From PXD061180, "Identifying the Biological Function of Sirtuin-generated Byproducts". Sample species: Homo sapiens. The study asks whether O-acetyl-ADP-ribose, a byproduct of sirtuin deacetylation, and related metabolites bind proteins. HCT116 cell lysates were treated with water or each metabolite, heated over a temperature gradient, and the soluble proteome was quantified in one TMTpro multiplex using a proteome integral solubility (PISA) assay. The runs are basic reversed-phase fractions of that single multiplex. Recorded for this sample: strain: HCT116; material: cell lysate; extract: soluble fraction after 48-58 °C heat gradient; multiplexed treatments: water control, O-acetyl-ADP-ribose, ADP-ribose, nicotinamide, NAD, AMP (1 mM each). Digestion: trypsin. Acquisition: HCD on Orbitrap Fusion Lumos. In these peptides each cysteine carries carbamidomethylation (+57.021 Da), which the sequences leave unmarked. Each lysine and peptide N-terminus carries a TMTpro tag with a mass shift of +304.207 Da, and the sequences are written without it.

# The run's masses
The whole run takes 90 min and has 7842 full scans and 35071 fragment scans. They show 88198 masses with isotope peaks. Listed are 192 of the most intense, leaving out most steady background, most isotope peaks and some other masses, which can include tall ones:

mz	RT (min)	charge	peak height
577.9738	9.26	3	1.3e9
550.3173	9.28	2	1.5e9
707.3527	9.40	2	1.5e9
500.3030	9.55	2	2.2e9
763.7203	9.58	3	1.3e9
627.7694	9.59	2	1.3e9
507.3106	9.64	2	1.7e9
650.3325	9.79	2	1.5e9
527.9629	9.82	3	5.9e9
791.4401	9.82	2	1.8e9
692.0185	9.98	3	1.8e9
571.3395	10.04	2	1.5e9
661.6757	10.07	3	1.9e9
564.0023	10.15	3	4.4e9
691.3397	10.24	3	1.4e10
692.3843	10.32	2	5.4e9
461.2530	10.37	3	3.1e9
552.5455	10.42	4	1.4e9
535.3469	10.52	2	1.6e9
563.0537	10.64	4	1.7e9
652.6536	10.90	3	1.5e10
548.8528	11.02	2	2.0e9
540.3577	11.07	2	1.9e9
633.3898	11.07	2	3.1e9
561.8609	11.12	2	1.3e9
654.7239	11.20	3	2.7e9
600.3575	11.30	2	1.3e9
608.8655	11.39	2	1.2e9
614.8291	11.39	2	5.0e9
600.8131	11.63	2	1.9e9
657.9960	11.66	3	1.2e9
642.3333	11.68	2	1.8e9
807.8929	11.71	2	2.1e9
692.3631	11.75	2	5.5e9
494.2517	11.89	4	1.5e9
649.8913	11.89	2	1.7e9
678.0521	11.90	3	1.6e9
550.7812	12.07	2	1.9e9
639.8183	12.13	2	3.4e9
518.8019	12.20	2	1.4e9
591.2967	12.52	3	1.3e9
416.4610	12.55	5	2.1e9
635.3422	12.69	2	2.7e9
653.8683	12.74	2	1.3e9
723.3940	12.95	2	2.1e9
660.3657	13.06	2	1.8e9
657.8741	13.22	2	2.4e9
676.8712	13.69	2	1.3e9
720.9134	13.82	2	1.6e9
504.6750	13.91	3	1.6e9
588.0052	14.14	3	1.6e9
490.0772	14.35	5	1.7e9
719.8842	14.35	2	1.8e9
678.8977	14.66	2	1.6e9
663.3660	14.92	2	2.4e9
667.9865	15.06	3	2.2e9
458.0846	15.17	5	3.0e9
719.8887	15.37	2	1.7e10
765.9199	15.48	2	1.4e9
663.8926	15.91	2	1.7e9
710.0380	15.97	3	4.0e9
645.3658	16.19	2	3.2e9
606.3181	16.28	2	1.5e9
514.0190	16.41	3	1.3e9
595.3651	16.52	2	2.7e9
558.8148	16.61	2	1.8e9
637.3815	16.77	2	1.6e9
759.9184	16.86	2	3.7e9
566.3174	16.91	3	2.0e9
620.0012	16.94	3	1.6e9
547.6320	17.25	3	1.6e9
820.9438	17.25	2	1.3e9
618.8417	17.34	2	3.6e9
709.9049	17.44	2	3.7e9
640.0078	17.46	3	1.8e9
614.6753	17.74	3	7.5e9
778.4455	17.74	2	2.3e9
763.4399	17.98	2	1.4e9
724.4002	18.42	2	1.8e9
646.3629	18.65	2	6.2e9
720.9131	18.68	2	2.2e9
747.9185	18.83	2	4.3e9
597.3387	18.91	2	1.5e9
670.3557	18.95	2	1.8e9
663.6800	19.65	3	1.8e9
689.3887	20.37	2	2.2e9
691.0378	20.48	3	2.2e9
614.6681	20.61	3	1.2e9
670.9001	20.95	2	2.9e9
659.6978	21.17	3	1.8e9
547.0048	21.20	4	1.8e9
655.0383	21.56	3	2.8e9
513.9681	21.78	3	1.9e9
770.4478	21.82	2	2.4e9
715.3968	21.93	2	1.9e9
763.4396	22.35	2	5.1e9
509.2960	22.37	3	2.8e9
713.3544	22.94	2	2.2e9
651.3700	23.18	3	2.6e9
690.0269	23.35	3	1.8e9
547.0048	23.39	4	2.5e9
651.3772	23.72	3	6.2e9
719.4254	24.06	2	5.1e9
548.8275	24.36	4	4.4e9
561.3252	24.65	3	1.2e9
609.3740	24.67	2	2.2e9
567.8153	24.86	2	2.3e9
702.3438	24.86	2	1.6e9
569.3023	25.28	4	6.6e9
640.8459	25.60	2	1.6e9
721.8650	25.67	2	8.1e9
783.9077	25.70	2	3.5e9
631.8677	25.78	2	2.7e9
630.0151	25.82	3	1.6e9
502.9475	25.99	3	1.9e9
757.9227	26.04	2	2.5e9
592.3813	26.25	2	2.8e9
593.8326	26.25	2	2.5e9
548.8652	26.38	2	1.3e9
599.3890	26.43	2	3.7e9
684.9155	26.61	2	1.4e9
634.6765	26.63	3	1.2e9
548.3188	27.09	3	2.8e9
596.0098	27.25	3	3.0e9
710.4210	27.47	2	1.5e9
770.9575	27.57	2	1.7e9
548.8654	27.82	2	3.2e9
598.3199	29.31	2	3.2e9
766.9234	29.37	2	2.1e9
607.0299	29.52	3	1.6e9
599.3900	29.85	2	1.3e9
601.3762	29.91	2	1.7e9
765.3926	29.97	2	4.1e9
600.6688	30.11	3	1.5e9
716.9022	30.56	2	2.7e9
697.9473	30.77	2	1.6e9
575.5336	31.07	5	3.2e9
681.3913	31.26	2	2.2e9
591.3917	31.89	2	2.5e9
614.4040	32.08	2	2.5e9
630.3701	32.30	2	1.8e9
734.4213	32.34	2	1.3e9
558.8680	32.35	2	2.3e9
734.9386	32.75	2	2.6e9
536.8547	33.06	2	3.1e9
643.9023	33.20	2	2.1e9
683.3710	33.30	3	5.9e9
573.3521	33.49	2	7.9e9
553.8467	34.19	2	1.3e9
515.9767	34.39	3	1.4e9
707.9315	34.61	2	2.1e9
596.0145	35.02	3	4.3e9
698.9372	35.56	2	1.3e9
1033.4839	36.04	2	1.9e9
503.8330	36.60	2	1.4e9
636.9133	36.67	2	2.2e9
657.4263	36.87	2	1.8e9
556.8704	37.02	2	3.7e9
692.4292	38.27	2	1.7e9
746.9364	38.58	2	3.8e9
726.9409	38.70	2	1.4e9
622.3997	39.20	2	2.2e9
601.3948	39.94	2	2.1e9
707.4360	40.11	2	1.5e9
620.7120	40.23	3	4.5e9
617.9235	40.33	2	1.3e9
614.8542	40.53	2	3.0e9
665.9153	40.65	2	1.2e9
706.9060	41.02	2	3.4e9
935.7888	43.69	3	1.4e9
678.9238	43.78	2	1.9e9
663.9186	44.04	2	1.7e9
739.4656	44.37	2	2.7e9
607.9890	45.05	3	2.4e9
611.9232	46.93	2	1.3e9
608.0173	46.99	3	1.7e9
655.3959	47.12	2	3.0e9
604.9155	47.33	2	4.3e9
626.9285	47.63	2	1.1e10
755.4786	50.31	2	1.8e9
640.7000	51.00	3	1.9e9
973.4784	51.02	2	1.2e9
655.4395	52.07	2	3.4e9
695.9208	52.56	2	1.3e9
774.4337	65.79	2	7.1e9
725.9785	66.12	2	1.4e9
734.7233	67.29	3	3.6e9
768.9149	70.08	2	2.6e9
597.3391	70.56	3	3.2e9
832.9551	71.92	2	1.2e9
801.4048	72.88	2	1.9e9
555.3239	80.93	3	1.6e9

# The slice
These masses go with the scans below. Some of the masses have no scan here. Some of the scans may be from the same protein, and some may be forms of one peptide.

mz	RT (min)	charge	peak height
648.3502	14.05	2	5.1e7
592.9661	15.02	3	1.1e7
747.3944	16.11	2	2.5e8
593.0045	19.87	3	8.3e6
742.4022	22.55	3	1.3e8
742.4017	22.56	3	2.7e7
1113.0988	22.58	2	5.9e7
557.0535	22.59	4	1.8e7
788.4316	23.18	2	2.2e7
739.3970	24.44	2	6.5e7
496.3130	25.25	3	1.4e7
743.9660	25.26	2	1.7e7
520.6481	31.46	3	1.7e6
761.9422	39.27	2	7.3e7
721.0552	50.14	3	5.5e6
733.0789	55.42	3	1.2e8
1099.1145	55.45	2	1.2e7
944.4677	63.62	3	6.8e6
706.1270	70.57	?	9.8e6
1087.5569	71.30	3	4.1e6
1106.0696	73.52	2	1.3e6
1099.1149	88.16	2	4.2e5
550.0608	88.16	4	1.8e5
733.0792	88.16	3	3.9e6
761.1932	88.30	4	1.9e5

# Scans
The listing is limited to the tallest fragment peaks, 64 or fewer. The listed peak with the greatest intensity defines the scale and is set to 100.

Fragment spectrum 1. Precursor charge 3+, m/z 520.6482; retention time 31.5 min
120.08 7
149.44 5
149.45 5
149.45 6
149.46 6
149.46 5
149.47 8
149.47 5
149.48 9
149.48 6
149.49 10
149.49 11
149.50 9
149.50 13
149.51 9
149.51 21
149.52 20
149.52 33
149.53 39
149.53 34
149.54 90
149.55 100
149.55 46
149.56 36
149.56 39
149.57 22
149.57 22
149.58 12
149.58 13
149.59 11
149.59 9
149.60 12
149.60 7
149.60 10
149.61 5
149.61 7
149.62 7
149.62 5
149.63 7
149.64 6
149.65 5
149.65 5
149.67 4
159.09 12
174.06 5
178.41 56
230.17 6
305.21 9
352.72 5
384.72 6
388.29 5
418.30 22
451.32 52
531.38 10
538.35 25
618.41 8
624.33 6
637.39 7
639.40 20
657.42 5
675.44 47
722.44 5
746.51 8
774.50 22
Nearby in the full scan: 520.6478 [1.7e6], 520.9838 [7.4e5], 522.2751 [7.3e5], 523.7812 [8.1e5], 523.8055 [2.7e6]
What it could be:
  LISGVM(ox)TSK [high]
Source protein: Choline transporter-like protein 1 (SLC44A1, Q8WWI5)
Fragment annotation: 451.32 y1 +K, 538.35 y2 +S, 639.40 y3 +T, 418.30 b1 +L, 531.38 b2 +I, 618.41 b3 +S, 675.44 b4 +G, 774.50 b5 +V, 722.44 y4-CH4SO, 384.72 y4-H2O²⁺, 657.42 b4-H2O, 746.51 a5, 305.21 tag ion

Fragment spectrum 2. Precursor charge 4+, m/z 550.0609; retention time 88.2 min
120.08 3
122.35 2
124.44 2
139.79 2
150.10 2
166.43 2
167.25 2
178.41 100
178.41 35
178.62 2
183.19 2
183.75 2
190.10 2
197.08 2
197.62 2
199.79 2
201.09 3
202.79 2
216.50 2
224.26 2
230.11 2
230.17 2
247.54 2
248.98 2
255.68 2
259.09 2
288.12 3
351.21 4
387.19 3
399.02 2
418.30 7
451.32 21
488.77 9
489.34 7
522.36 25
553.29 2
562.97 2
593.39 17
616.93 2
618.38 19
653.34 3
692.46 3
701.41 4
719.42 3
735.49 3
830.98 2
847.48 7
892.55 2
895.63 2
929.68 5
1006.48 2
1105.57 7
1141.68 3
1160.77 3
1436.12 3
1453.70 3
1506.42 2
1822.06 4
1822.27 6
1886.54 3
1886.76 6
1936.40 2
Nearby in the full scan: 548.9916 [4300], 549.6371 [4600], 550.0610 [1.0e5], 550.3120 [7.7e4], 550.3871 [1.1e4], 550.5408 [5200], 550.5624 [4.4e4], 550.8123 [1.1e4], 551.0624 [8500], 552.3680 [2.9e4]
What it could be:
  LAETQEEISAEVAAK [high]
Source protein: Putative RNA-binding protein Luc7-like 2 (LUC7L2, Q9Y383)
Fragment annotation: 451.32 y1 +K, 522.36 y2 +A, 593.39 y3 +A, 692.46 y4 +V, 892.55 y6 +AE, 418.30 b1 +L, 489.34 b2 +A, 618.38 b3 +E, 719.42 b4 +T, 847.48 b5 +Q, 1105.57 b7 +EE, 701.41 b4-H2O, 288.12 internal SAE, 387.19 internal SAEV

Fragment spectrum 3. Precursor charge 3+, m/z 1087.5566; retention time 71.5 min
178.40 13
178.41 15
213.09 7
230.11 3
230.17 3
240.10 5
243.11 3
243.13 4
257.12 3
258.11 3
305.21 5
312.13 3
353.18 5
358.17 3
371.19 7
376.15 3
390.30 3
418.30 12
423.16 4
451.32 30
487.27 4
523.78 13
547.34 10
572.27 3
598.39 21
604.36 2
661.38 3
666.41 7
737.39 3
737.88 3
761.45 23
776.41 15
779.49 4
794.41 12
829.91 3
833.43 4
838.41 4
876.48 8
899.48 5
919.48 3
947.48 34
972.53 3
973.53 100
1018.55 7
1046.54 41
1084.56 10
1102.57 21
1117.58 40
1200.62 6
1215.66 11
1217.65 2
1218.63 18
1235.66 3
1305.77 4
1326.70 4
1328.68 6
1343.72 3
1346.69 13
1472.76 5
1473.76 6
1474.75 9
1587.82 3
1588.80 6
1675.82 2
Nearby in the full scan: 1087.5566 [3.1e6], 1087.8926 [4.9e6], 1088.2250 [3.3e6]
What it could be:
  IEGGN(deam)GNVATQQNSLEQLEPDYFK [high]
Source protein: Receptor-binding cancer antigen expressed on SiSo cells (EBAG9, O00559)
Fragment annotation: 451.32 y1 +K, 598.39 y2 +F, 761.45 y3 +Y, 876.48 y4 +D, 973.53 y5 +P, 487.27 y5²⁺, 1102.57 y6 +E, 1215.66 y7 +L, 1343.72 y8 +Q, 1472.76 y9 +E, 418.30 b1 +I, 547.34 b2 +E, 604.36 b3 +G, 661.38 b4 +G, 776.41 b5 +N(deam), 833.43 b6 +G, 947.48 b7 +N, 1046.54 b8 +V, 1117.58 b9 +A, 1218.63 b10 +T, 1346.69 b11 +Q, 1474.75 b12 +Q, 1588.80 b13 +N, 1675.82 b14 +S, 1084.56 y6-H2O, 1326.70 y8-NH3, 1200.62 b10-H2O, 1328.68 b11-H2O, 390.30 a1, 919.48 a7, 1018.55 a8, 213.09 internal PD, 230.11 internal TQ, 240.10 internal EQ-H2O, 243.11 internal QN, 243.13 internal LE, 257.12 internal QQ, 258.11 internal EQ, 353.18 internal LEQ-H2O, 358.17 internal TQQ, 371.19 internal LEQ, 376.15 internal PDY, 305.21 tag ion, 1473.76 y9 isotope

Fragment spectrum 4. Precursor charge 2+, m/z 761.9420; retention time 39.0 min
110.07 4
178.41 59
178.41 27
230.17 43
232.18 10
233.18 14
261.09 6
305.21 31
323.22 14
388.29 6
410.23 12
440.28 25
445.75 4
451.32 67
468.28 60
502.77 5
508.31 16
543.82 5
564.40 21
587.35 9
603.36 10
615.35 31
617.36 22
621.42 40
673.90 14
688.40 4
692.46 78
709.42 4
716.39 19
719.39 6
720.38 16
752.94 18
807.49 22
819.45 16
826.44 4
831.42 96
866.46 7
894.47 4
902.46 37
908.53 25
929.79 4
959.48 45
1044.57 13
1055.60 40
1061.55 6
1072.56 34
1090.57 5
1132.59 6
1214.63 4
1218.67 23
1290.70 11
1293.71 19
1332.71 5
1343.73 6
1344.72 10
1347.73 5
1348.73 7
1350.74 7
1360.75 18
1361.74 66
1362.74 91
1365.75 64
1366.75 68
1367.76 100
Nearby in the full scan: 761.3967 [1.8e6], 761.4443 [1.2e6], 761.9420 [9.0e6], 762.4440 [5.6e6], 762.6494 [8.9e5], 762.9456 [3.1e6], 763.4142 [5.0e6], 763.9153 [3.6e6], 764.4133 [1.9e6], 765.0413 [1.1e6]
What it could be:
  YFTDAGLK [high]
Source protein: eIF5-mimic protein 1 (BZW2, Q9Y6E2)
Fragment annotation: 451.32 y1 +K, 564.40 y2 +L, 621.42 y3 +G, 692.46 y4 +A, 807.49 y5 +D, 908.53 y6 +T, 1055.60 y7 +F, 468.28 b1 +Y, 615.35 b2 +F, 716.39 b3 +T, 831.42 b4 +D, 902.46 b5 +A, 959.48 b6 +G, 1072.56 b7 +L, 440.28 a1, 587.35 a2, 688.40 a3, 1044.57 a7, 752.94 parent-H2O²⁺, 305.21 tag ion

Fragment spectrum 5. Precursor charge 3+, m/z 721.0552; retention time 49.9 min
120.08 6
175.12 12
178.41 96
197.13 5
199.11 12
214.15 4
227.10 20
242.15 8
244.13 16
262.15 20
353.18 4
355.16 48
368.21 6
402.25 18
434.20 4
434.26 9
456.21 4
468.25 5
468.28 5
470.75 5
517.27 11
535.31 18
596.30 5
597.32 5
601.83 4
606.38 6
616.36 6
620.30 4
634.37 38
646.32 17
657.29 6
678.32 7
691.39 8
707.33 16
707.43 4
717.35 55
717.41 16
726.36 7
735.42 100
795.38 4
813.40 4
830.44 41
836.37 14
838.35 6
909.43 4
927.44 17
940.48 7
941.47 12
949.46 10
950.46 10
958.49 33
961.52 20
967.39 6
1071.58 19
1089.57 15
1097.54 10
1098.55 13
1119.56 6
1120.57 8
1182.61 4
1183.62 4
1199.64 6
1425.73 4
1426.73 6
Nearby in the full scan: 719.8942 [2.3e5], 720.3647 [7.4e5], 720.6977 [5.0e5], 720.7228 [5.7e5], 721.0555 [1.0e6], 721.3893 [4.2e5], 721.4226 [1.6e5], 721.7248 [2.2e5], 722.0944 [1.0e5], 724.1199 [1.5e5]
What it could be:
  ETVTPEQLQIAEDNLR isolated at M+1 [high]
Source protein: Choline transporter-like protein 1 (SLC44A1, Q8WWI5)
Fragment annotation: 175.12 y1 +R, 402.25 y3 +NL, 517.27 y4 +D, 646.32 y5 +E, 717.35 y6 +A, 830.44 y7 +I, 958.49 y8 +Q, 1071.58 y9 +L, 1199.64 y10 +Q, 1425.73 y12 +PE, 434.26 b1 +E, 535.31 b2 +T, 634.37 b3 +V, 735.42 b4 +T, 961.52 b6 +PE, 1089.57 b7 +Q, 940.48 y8-H2O, 941.47 y8-NH3, 470.75 y8-H2O²⁺, 1182.61 y10-NH3, 616.36 b3-H2O, 717.41 b4-H2O, 606.38 a3, 707.43 a4, 199.11 internal TP, 214.15 internal QL-CO, 227.10 internal PE, 242.15 internal QL, 355.16 internal PEQ, 456.21 internal TPEQ, 468.25 internal PEQL, 596.30 internal PEQLQ, 1183.62 y10-NH3 isotope, 1426.73 y12 isotope

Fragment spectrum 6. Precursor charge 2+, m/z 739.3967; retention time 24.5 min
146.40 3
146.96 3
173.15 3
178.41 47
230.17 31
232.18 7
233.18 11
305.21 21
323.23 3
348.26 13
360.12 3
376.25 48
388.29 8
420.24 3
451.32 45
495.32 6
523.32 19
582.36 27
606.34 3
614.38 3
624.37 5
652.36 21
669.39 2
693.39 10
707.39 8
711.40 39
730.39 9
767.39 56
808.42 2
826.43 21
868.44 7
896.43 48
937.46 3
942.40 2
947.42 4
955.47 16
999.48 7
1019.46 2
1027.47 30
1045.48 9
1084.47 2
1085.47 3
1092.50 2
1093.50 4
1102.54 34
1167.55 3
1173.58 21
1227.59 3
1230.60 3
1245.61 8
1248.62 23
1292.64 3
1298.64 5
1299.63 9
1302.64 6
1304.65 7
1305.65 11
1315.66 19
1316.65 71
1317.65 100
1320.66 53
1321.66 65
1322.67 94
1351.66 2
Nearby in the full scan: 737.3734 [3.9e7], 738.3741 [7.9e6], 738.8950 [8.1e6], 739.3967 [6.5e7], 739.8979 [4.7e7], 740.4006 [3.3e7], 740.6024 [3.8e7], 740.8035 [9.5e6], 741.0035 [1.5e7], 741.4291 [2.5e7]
What it could be:
  AFEDEMK [high]
Source protein: eIF5-mimic protein 1 (BZW2, Q9Y6E2)
Fragment annotation: 451.32 y1 +K, 582.36 y2 +M, 711.40 y3 +E, 826.43 y4 +D, 955.47 y5 +E, 1102.54 y6 +F, 376.25 b1 +A, 523.32 b2 +F, 652.36 b3 +E, 767.39 b4 +D, 896.43 b5 +E, 1027.47 b6 +M, 693.39 y3-H2O, 808.42 y4-H2O, 937.46 y5-H2O, 348.26 a1, 495.32 a2, 624.37 a3, 868.44 a5, 999.48 a6, 730.39 parent-H2O²⁺, 305.21 tag ion

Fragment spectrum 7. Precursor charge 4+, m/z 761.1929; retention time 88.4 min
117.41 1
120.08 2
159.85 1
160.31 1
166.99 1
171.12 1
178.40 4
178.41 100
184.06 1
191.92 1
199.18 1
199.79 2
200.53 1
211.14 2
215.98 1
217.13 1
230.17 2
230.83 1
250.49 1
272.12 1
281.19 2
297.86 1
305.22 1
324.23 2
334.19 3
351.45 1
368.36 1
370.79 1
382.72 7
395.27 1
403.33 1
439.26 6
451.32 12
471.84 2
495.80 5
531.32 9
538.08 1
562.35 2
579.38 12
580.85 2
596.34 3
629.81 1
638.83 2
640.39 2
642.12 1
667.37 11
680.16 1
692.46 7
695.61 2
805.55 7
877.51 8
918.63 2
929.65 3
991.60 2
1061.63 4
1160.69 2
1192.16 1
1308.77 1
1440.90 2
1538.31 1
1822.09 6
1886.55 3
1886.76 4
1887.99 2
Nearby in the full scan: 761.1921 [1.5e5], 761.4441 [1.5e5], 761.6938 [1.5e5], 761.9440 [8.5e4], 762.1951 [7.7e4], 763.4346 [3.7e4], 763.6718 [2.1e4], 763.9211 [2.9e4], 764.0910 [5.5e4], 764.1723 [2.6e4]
What it could be:
  QYAPLLAVFSSQGQSELILLQK [fairly high]
Source protein: eIF5-mimic protein 1 (BZW2, Q9Y6E2)
Fragment annotation: 451.32 y1 +K, 579.38 y2 +Q, 692.46 y3 +L, 805.55 y4 +L, 918.63 y5 +I, 596.34 b2 +QY, 667.37 b3 +A, 877.51 b5 +PL, 1061.63 b7 +LA, 1160.69 b8 +V, 562.35 y2-NH3, 324.23 internal PLL, 395.27 internal APLL, 120.08 immonium F, 305.22 tag ion

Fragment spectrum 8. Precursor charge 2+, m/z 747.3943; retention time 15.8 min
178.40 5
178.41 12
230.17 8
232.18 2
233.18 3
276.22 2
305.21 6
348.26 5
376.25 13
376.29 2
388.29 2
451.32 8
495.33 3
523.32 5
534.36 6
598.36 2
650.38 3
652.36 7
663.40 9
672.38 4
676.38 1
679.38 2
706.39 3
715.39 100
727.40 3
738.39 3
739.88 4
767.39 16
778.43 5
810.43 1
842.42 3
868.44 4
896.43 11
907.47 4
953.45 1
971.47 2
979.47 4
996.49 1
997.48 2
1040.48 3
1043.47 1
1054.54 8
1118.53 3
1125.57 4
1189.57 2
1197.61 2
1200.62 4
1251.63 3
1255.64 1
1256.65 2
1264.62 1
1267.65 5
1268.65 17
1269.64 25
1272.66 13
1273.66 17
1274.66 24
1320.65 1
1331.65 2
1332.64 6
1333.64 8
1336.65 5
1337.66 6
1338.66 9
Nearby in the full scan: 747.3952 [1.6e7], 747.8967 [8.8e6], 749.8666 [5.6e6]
Relative to scan 6, the neutral mass is about 16.00 Da heavier. The peaks in common include that scan's b1, b2, b3, b4, b5 and y1. Moved by the same mass: that scan's b6 to 1043.47, y2 to 598.36, y3 to 727.40, y4 to 842.42, y5 to 971.47.
What it could be:
  AFEDEM(ox)K [high]
Source protein: eIF5-mimic protein 1 (BZW2, Q9Y6E2)
Fragment annotation: 451.32 y1 +K, 598.36 y2 +M(ox), 727.40 y3 +E, 842.42 y4 +D, 971.47 y5 +E, 1118.53 y6 +F, 376.25 b1 +A, 523.32 b2 +F, 652.36 b3 +E, 767.39 b4 +D, 896.43 b5 +E, 1043.47 b6 +M(ox), 534.36 y2-CH4SO, 663.40 y3-CH4SO, 778.43 y4-CH4SO, 907.47 y5-CH4SO, 953.45 y5-H2O, 1054.54 y6-CH4SO, 979.47 b6-CH4SO, 348.26 a1, 495.33 a2, 868.44 a5, 715.39 parent-CH4SO²⁺, 738.39 parent-H2O²⁺, 305.21 tag ion

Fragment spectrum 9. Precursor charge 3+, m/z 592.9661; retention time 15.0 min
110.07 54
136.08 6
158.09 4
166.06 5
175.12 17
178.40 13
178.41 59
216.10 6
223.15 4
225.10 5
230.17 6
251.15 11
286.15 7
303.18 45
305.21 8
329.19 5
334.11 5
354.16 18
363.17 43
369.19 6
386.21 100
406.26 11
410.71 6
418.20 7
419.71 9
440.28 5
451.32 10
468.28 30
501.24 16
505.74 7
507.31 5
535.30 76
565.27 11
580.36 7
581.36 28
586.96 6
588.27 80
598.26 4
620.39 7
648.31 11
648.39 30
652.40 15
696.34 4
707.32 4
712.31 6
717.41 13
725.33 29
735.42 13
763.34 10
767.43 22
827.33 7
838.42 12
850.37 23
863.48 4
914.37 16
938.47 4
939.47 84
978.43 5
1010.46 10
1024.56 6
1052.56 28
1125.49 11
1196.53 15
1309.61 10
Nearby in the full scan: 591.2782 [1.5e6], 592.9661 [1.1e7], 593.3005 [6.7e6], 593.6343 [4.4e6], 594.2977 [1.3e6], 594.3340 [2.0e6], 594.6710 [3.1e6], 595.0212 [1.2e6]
What it could be:
  YLADGDLHSDGPGR [high]
Source protein: Claspin (CLSPN, Q9HAW4)
Fragment annotation: 175.12 y1 +R, 329.19 y3 +PG, 386.21 y4 +G, 501.24 y5 +D, 588.27 y6 +S, 725.33 y7 +H, 363.17 y7²⁺, 838.42 y8 +L, 419.71 y8²⁺, 1010.46 y10 +GD, 505.74 y10²⁺, 1125.49 y11 +D, 1196.53 y12 +A, 1309.61 y13 +L, 468.28 b1 +Y, 581.36 b2 +L, 652.40 b3 +A, 767.43 b4 +D, 939.47 b6 +GD, 1052.56 b7 +L, 696.34 b10²⁺ +HSD, 158.09 y1-NH3, 369.19 y4-NH3, 707.32 y7-H2O, 354.16 y7-H2O²⁺, 410.71 y8-H2O²⁺, 440.28 a1, 1024.56 a7, 586.96 parent-H2O³⁺, 223.15 internal LH-CO, 225.10 internal HS, 251.15 internal LH, 110.07 immonium H, 136.08 immonium Y, 305.21 tag ion

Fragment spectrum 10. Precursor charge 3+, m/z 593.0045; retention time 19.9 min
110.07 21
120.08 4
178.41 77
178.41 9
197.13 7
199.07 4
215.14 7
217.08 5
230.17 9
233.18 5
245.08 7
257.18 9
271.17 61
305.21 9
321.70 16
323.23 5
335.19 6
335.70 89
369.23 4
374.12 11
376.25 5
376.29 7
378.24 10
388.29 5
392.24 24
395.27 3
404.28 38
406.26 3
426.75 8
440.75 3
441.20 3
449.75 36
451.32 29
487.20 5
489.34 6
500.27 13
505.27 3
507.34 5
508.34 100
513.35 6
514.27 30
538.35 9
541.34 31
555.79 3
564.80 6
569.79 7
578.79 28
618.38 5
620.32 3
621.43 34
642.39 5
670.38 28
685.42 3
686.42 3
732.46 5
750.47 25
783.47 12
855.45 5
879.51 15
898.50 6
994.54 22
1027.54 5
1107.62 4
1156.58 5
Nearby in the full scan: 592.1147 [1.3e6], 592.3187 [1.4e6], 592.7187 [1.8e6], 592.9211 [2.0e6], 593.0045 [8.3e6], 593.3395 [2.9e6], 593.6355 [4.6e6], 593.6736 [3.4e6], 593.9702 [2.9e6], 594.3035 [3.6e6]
What it could be:
  VHELN(deam)EEIGK [high]
Source protein: Putative RNA-binding protein Luc7-like 2 (LUC7L2, Q9Y383) (or a close relative)
Fragment annotation: 451.32 y1 +K, 508.34 y2 +G, 621.43 y3 +I, 750.47 y4 +E, 879.51 y5 +E, 994.54 y6 +N(deam), 1107.62 y7 +L, 404.28 b1 +V, 541.34 b2 +H, 271.17 b2²⁺, 670.38 b3 +E, 335.70 b3²⁺, 783.47 b4 +L, 392.24 b4²⁺, 898.50 b5 +N(deam), 449.75 b5²⁺, 1027.54 b6 +E, 514.27 b6²⁺, 1156.58 b7 +E, 578.79 b7²⁺, 732.46 y4-H2O, 440.75 b5-H2O²⁺, 505.27 b6-H2O²⁺, 569.79 b7-H2O²⁺, 376.29 a1, 513.35 a2, 642.39 a3, 217.08 internal N(deam)E-CO, 245.08 internal N(deam)E, 374.12 internal N(deam)EE, 487.20 internal ELN(deam)E, 110.07 immonium H, 305.21 tag ion

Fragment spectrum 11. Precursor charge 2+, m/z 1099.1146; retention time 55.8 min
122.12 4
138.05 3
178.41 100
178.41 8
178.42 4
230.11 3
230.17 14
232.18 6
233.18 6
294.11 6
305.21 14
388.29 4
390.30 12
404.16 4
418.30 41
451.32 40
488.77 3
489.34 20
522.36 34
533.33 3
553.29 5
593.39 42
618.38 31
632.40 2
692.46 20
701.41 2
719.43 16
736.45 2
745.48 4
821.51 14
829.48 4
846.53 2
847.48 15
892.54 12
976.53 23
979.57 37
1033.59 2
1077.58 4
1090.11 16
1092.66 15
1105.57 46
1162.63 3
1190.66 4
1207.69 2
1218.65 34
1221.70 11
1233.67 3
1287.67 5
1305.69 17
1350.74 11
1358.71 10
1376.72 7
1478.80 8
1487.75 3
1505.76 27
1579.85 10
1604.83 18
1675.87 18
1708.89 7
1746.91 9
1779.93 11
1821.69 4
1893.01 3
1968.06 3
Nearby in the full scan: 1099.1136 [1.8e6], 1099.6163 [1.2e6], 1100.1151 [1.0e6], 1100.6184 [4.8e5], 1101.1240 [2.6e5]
The same neutral mass as scan 2, at another charge, but 32 min earlier. Recurring here: scan 2's b4, b5, b7, y1, y2, y3, y4 and y6.
What it could be:
  LAETQEEISAEVAAK [high]
Source protein: Putative RNA-binding protein Luc7-like 2 (LUC7L2, Q9Y383)
Fragment annotation: 451.32 y1 +K, 522.36 y2 +A, 593.39 y3 +A, 692.46 y4 +V, 821.51 y5 +E, 892.54 y6 +A, 979.57 y7 +S, 1092.66 y8 +I, 1221.70 y9 +E, 1350.74 y10 +E, 1478.80 y11 +Q, 1579.85 y12 +T, 1708.89 y13 +E, 1779.93 y14 +A, 418.30 b1 +L, 489.34 b2 +A, 618.38 b3 +E, 719.43 b4 +T, 847.48 b5 +Q, 976.53 b6 +E, 1105.57 b7 +E, 1218.65 b8 +I, 1305.69 b9 +S, 1376.72 b10 +A, 1505.76 b11 +E, 1604.83 b12 +V, 1675.87 b13 +A, 1746.91 b14 +A, 701.41 b4-H2O, 829.48 b5-H2O, 1287.67 b9-H2O, 1358.71 b10-H2O, 1487.75 b11-H2O, 390.30 a1, 1077.58 a7, 1190.66 a8, 1090.11 parent-H2O²⁺, 230.11 internal TQ, 305.21 tag ion

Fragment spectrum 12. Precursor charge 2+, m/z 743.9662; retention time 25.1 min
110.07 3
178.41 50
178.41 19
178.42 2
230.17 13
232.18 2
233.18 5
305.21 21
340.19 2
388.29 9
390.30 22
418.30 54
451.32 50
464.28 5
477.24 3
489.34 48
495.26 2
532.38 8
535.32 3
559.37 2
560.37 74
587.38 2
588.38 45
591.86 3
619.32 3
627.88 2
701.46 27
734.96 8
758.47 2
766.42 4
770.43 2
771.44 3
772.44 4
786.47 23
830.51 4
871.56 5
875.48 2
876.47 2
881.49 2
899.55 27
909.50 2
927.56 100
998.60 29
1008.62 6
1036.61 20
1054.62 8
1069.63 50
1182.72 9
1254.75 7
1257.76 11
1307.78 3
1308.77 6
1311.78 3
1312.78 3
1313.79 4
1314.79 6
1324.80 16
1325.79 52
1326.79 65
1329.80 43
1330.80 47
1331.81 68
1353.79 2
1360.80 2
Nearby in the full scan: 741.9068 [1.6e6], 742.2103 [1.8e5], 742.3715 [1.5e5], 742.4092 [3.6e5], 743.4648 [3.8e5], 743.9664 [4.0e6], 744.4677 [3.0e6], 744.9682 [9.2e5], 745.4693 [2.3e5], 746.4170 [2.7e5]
What it could be:
  IAAPELHK [high]
Source protein: Proline-rich protein PRCC (PRCC, Q92733)
Fragment annotation: 451.32 y1 +K, 588.38 y2 +H, 701.46 y3 +L, 830.51 y4 +E, 927.56 y5 +P, 464.28 y5²⁺, 998.60 y6 +A, 1069.63 y7 +A, 535.32 y7²⁺, 418.30 b1 +I, 489.34 b2 +A, 560.37 b3 +A, 786.47 b5 +PE, 899.55 b6 +L, 1036.61 b7 +H, 390.30 a1, 532.38 a3, 758.47 a5, 871.56 a6, 1008.62 a7, 734.96 parent-H2O²⁺, 340.19 internal PEL, 477.24 internal PELH, 110.07 immonium H, 305.21 tag ion

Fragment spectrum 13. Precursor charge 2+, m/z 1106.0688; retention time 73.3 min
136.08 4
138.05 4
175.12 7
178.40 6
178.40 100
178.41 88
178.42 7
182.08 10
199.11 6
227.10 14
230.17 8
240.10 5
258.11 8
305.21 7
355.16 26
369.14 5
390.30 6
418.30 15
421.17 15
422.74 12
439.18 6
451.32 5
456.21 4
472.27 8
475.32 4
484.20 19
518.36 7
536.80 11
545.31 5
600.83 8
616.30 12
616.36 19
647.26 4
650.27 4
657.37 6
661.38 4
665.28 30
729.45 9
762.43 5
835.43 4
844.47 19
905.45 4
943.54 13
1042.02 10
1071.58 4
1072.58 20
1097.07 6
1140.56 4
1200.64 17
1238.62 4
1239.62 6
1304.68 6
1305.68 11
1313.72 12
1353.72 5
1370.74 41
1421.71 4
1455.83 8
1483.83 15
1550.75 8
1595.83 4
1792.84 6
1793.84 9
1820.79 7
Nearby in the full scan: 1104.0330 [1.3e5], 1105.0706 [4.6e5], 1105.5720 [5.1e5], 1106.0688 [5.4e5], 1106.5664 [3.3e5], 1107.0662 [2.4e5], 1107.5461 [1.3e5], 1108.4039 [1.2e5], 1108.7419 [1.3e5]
What it could be:
  LGADEDSFVILEPETNR isolated at M+2 [medium]
Source protein: Claspin (CLSPN, Q9HAW4), if the peptide is right
Fragment annotation: 175.12 y1 +R, 616.30 y5, 1304.68 y11, 418.30 b1 +L, 475.32 b2 +G, 661.38 b4 +AD, 905.45 b6 +ED, 1238.62 b9 +SFV, 390.30 a1, 518.36 a3, 305.21 tag ion, 1239.62 b9 isotope, 1305.68 y11 isotope

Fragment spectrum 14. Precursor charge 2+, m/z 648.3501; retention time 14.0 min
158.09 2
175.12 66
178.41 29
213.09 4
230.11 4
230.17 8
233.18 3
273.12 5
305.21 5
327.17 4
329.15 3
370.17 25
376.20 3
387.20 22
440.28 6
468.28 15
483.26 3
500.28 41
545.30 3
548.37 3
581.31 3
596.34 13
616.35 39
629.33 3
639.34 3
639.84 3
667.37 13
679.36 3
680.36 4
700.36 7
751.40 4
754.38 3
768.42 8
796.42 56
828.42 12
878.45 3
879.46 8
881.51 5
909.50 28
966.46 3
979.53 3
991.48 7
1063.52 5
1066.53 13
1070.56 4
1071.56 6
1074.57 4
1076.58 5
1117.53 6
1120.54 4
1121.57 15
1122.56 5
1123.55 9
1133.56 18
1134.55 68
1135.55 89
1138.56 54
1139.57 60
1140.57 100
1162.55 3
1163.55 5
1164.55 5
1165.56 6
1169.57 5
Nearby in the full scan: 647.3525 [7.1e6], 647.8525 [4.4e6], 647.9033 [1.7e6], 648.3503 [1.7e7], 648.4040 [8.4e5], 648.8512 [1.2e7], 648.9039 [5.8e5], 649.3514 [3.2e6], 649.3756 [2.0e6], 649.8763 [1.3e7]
What it could be:
  YQAEIPDR [high]
Source protein: Metastasis-associated protein MTA2 (MTA2, O94776)
Fragment annotation: 175.12 y1 +R, 387.20 y3 +PD, 500.28 y4 +I, 629.33 y5 +E, 700.36 y6 +A, 828.42 y7 +Q, 468.28 b1 +Y, 596.34 b2 +Q, 667.37 b3 +A, 796.42 b4 +E, 909.50 b5 +I, 1121.57 b7 +PD, 158.09 y1-NH3, 273.12 y2-NH3, 370.17 y3-NH3, 483.26 y4-NH3, 440.28 a1, 768.42 a4, 881.51 a5, 639.34 parent-H2O²⁺, 639.84 parent-NH3²⁺, 329.15 internal QAE, 305.21 tag ion

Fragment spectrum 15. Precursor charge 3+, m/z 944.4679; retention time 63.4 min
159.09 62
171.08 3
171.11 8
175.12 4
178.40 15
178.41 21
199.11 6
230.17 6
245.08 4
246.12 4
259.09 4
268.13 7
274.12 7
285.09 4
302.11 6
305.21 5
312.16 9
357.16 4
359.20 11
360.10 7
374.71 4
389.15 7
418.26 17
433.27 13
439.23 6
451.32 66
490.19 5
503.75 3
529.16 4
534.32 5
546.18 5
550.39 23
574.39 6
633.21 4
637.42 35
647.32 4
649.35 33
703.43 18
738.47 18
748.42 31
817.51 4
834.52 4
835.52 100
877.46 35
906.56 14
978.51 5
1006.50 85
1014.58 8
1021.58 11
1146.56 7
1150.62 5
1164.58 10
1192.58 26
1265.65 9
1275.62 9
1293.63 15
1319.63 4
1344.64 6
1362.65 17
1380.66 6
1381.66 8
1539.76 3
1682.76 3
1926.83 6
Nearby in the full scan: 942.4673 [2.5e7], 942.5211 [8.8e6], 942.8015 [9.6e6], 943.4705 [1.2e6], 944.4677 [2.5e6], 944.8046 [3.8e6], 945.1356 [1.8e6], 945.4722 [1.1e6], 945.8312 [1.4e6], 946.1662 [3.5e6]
What it could be:
  QTDVEEWTSWDEDAPTSVK [high]
Source protein: Receptor-binding cancer antigen expressed on SiSo cells (EBAG9, O00559)
Fragment annotation: 451.32 y1 +K, 550.39 y2 +V, 637.42 y3 +S, 738.47 y4 +T, 835.52 y5 +P, 418.26 y5²⁺, 906.56 y6 +A, 1021.58 y7 +D, 1150.62 y8 +E, 1265.65 y9 +D, 433.27 b1 +Q, 534.32 b2 +T, 649.35 b3 +D, 748.42 b4 +V, 877.46 b5 +E, 1006.50 b6 +E, 1192.58 b7 +W, 1293.63 b8 +T, 1380.66 b9 +S, 817.51 y5-H2O, 1275.62 b8-H2O, 1362.65 b9-H2O, 978.51 a6, 1164.58 a7, 171.11 internal PT-CO, 199.11 internal PT, 245.08 internal DE, 246.12 internal SW-CO, 259.09 internal EE, 274.12 internal SW, 302.11 internal WD, 360.10 internal DED, 389.15 internal SWD, 490.19 internal TSWD, 546.18 internal WDED, 159.09 immonium W, 305.21 tag ion, 1381.66 b9 isotope

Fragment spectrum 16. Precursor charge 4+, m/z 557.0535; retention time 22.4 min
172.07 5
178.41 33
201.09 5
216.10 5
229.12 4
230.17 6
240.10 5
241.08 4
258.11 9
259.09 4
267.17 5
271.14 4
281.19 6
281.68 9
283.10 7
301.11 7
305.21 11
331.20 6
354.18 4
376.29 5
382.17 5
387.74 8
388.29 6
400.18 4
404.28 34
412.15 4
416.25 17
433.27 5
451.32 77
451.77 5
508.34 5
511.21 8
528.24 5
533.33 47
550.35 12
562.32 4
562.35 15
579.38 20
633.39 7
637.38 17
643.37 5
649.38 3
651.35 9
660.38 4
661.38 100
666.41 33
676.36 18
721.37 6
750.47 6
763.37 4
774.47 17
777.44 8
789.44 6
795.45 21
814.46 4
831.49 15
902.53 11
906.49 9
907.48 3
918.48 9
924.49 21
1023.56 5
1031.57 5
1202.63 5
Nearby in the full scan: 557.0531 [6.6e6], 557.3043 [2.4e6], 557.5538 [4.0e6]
What it could be:
  VEQLGAEGNVEESQK [high]
Source protein: Putative RNA-binding protein Luc7-like 2 (LUC7L2, Q9Y383)
Fragment annotation: 451.32 y1 +K, 579.38 y2 +Q, 666.41 y3 +S, 795.45 y4 +E, 924.49 y5 +E, 1023.56 y6 +V, 404.28 b1 +V, 533.33 b2 +E, 661.38 b3 +Q, 774.47 b4 +L, 831.49 b5 +G, 902.53 b6 +A, 1031.57 b7 +E, 1202.63 b9 +GN, 562.35 y2-NH3, 281.68 y2-NH3²⁺, 649.38 y3-NH3, 777.44 y4-H2O, 906.49 y5-H2O, 907.48 y5-NH3, 643.37 b3-H2O, 814.46 b5-NH3, 376.29 a1, 633.39 a3, 172.07 internal GN, 201.09 internal AE, 216.10 internal SQ, 229.12 internal VE, 240.10 internal EQ-H2O, 241.08 internal EE-H2O, 258.11 internal EQ, 259.09 internal EE, 271.14 internal GNV, 283.10 internal EGN-H2O, 301.11 internal EGN, 400.18 internal EGNV, 305.21 tag ion

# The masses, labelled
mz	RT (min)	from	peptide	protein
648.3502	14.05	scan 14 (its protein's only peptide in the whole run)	YQAEIPDR	MTA2 (rests on one peptide)
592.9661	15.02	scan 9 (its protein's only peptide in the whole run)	YLADGDLHSDGPGR	CLSPN (rests on one peptide)
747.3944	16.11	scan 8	AFEDEM(ox)K	BZW2
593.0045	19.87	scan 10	VHELN(deam)EEIGK	LUC7L2 (or a close relative)
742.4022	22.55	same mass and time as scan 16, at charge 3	VEQLGAEGNVEESQK	LUC7L2
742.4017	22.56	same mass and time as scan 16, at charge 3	VEQLGAEGNVEESQK	LUC7L2
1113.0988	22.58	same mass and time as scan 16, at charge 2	VEQLGAEGNVEESQK	LUC7L2
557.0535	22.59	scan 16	VEQLGAEGNVEESQK	LUC7L2
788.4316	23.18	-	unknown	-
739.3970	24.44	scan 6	AFEDEMK	BZW2
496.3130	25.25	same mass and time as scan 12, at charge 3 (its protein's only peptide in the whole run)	IAAPELHK	PRCC (rests on one peptide)
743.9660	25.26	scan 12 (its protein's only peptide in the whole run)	IAAPELHK	PRCC (rests on one peptide)
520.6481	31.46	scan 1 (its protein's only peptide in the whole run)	LISGVM(ox)TSK	SLC44A1 (rests on one peptide)
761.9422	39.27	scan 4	YFTDAGLK	BZW2
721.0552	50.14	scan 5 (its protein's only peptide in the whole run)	ETVTPEQLQIAEDNLR isolated at M+1	SLC44A1 (rests on one peptide)
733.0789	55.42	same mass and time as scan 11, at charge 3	LAETQEEISAEVAAK	LUC7L2
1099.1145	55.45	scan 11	LAETQEEISAEVAAK	LUC7L2
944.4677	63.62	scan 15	QTDVEEWTSWDEDAPTSVK	EBAG9
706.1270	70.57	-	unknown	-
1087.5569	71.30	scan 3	IEGGN(deam)GNVATQQNSLEQLEPDYFK	EBAG9
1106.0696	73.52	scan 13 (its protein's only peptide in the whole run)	LGADEDSFVILEPETNR isolated at M+2 (uncertain)	CLSPN, if the peptide is right (rests on one peptide)
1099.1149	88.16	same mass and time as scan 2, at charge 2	LAETQEEISAEVAAK	LUC7L2
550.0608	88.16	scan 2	LAETQEEISAEVAAK	LUC7L2
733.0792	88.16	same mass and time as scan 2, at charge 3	LAETQEEISAEVAAK	LUC7L2
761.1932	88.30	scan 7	QYAPLLAVFSSQGQSELILLQK	BZW2

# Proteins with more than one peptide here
- Scans 1 and 5: 2 peptides of Choline transporter-like protein 1 (SLC44A1, Q8WWI5). These scans cover residues 204-212 and 272-287 of its 657 residues.
- Scans 2, 10, 11 and 16: 3 peptides of Putative RNA-binding protein Luc7-like 2 (LUC7L2, Q9Y383). These scans cover residues 108-122, 126-135 and 140-154 of its 392 residues. 1 of the peptides could also come from a close relative.
- Scans 3 and 15: 2 peptides of Receptor-binding cancer antigen expressed on SiSo cells (EBAG9, O00559). These scans cover residues 54-96 of its 213 residues.
- Scans 4, 6, 7 and 8: 3 peptides of eIF5-mimic protein 1 (BZW2, Q9Y6E2). These scans cover residues 128-134, 233-240 and 324-345 of its 419 residues.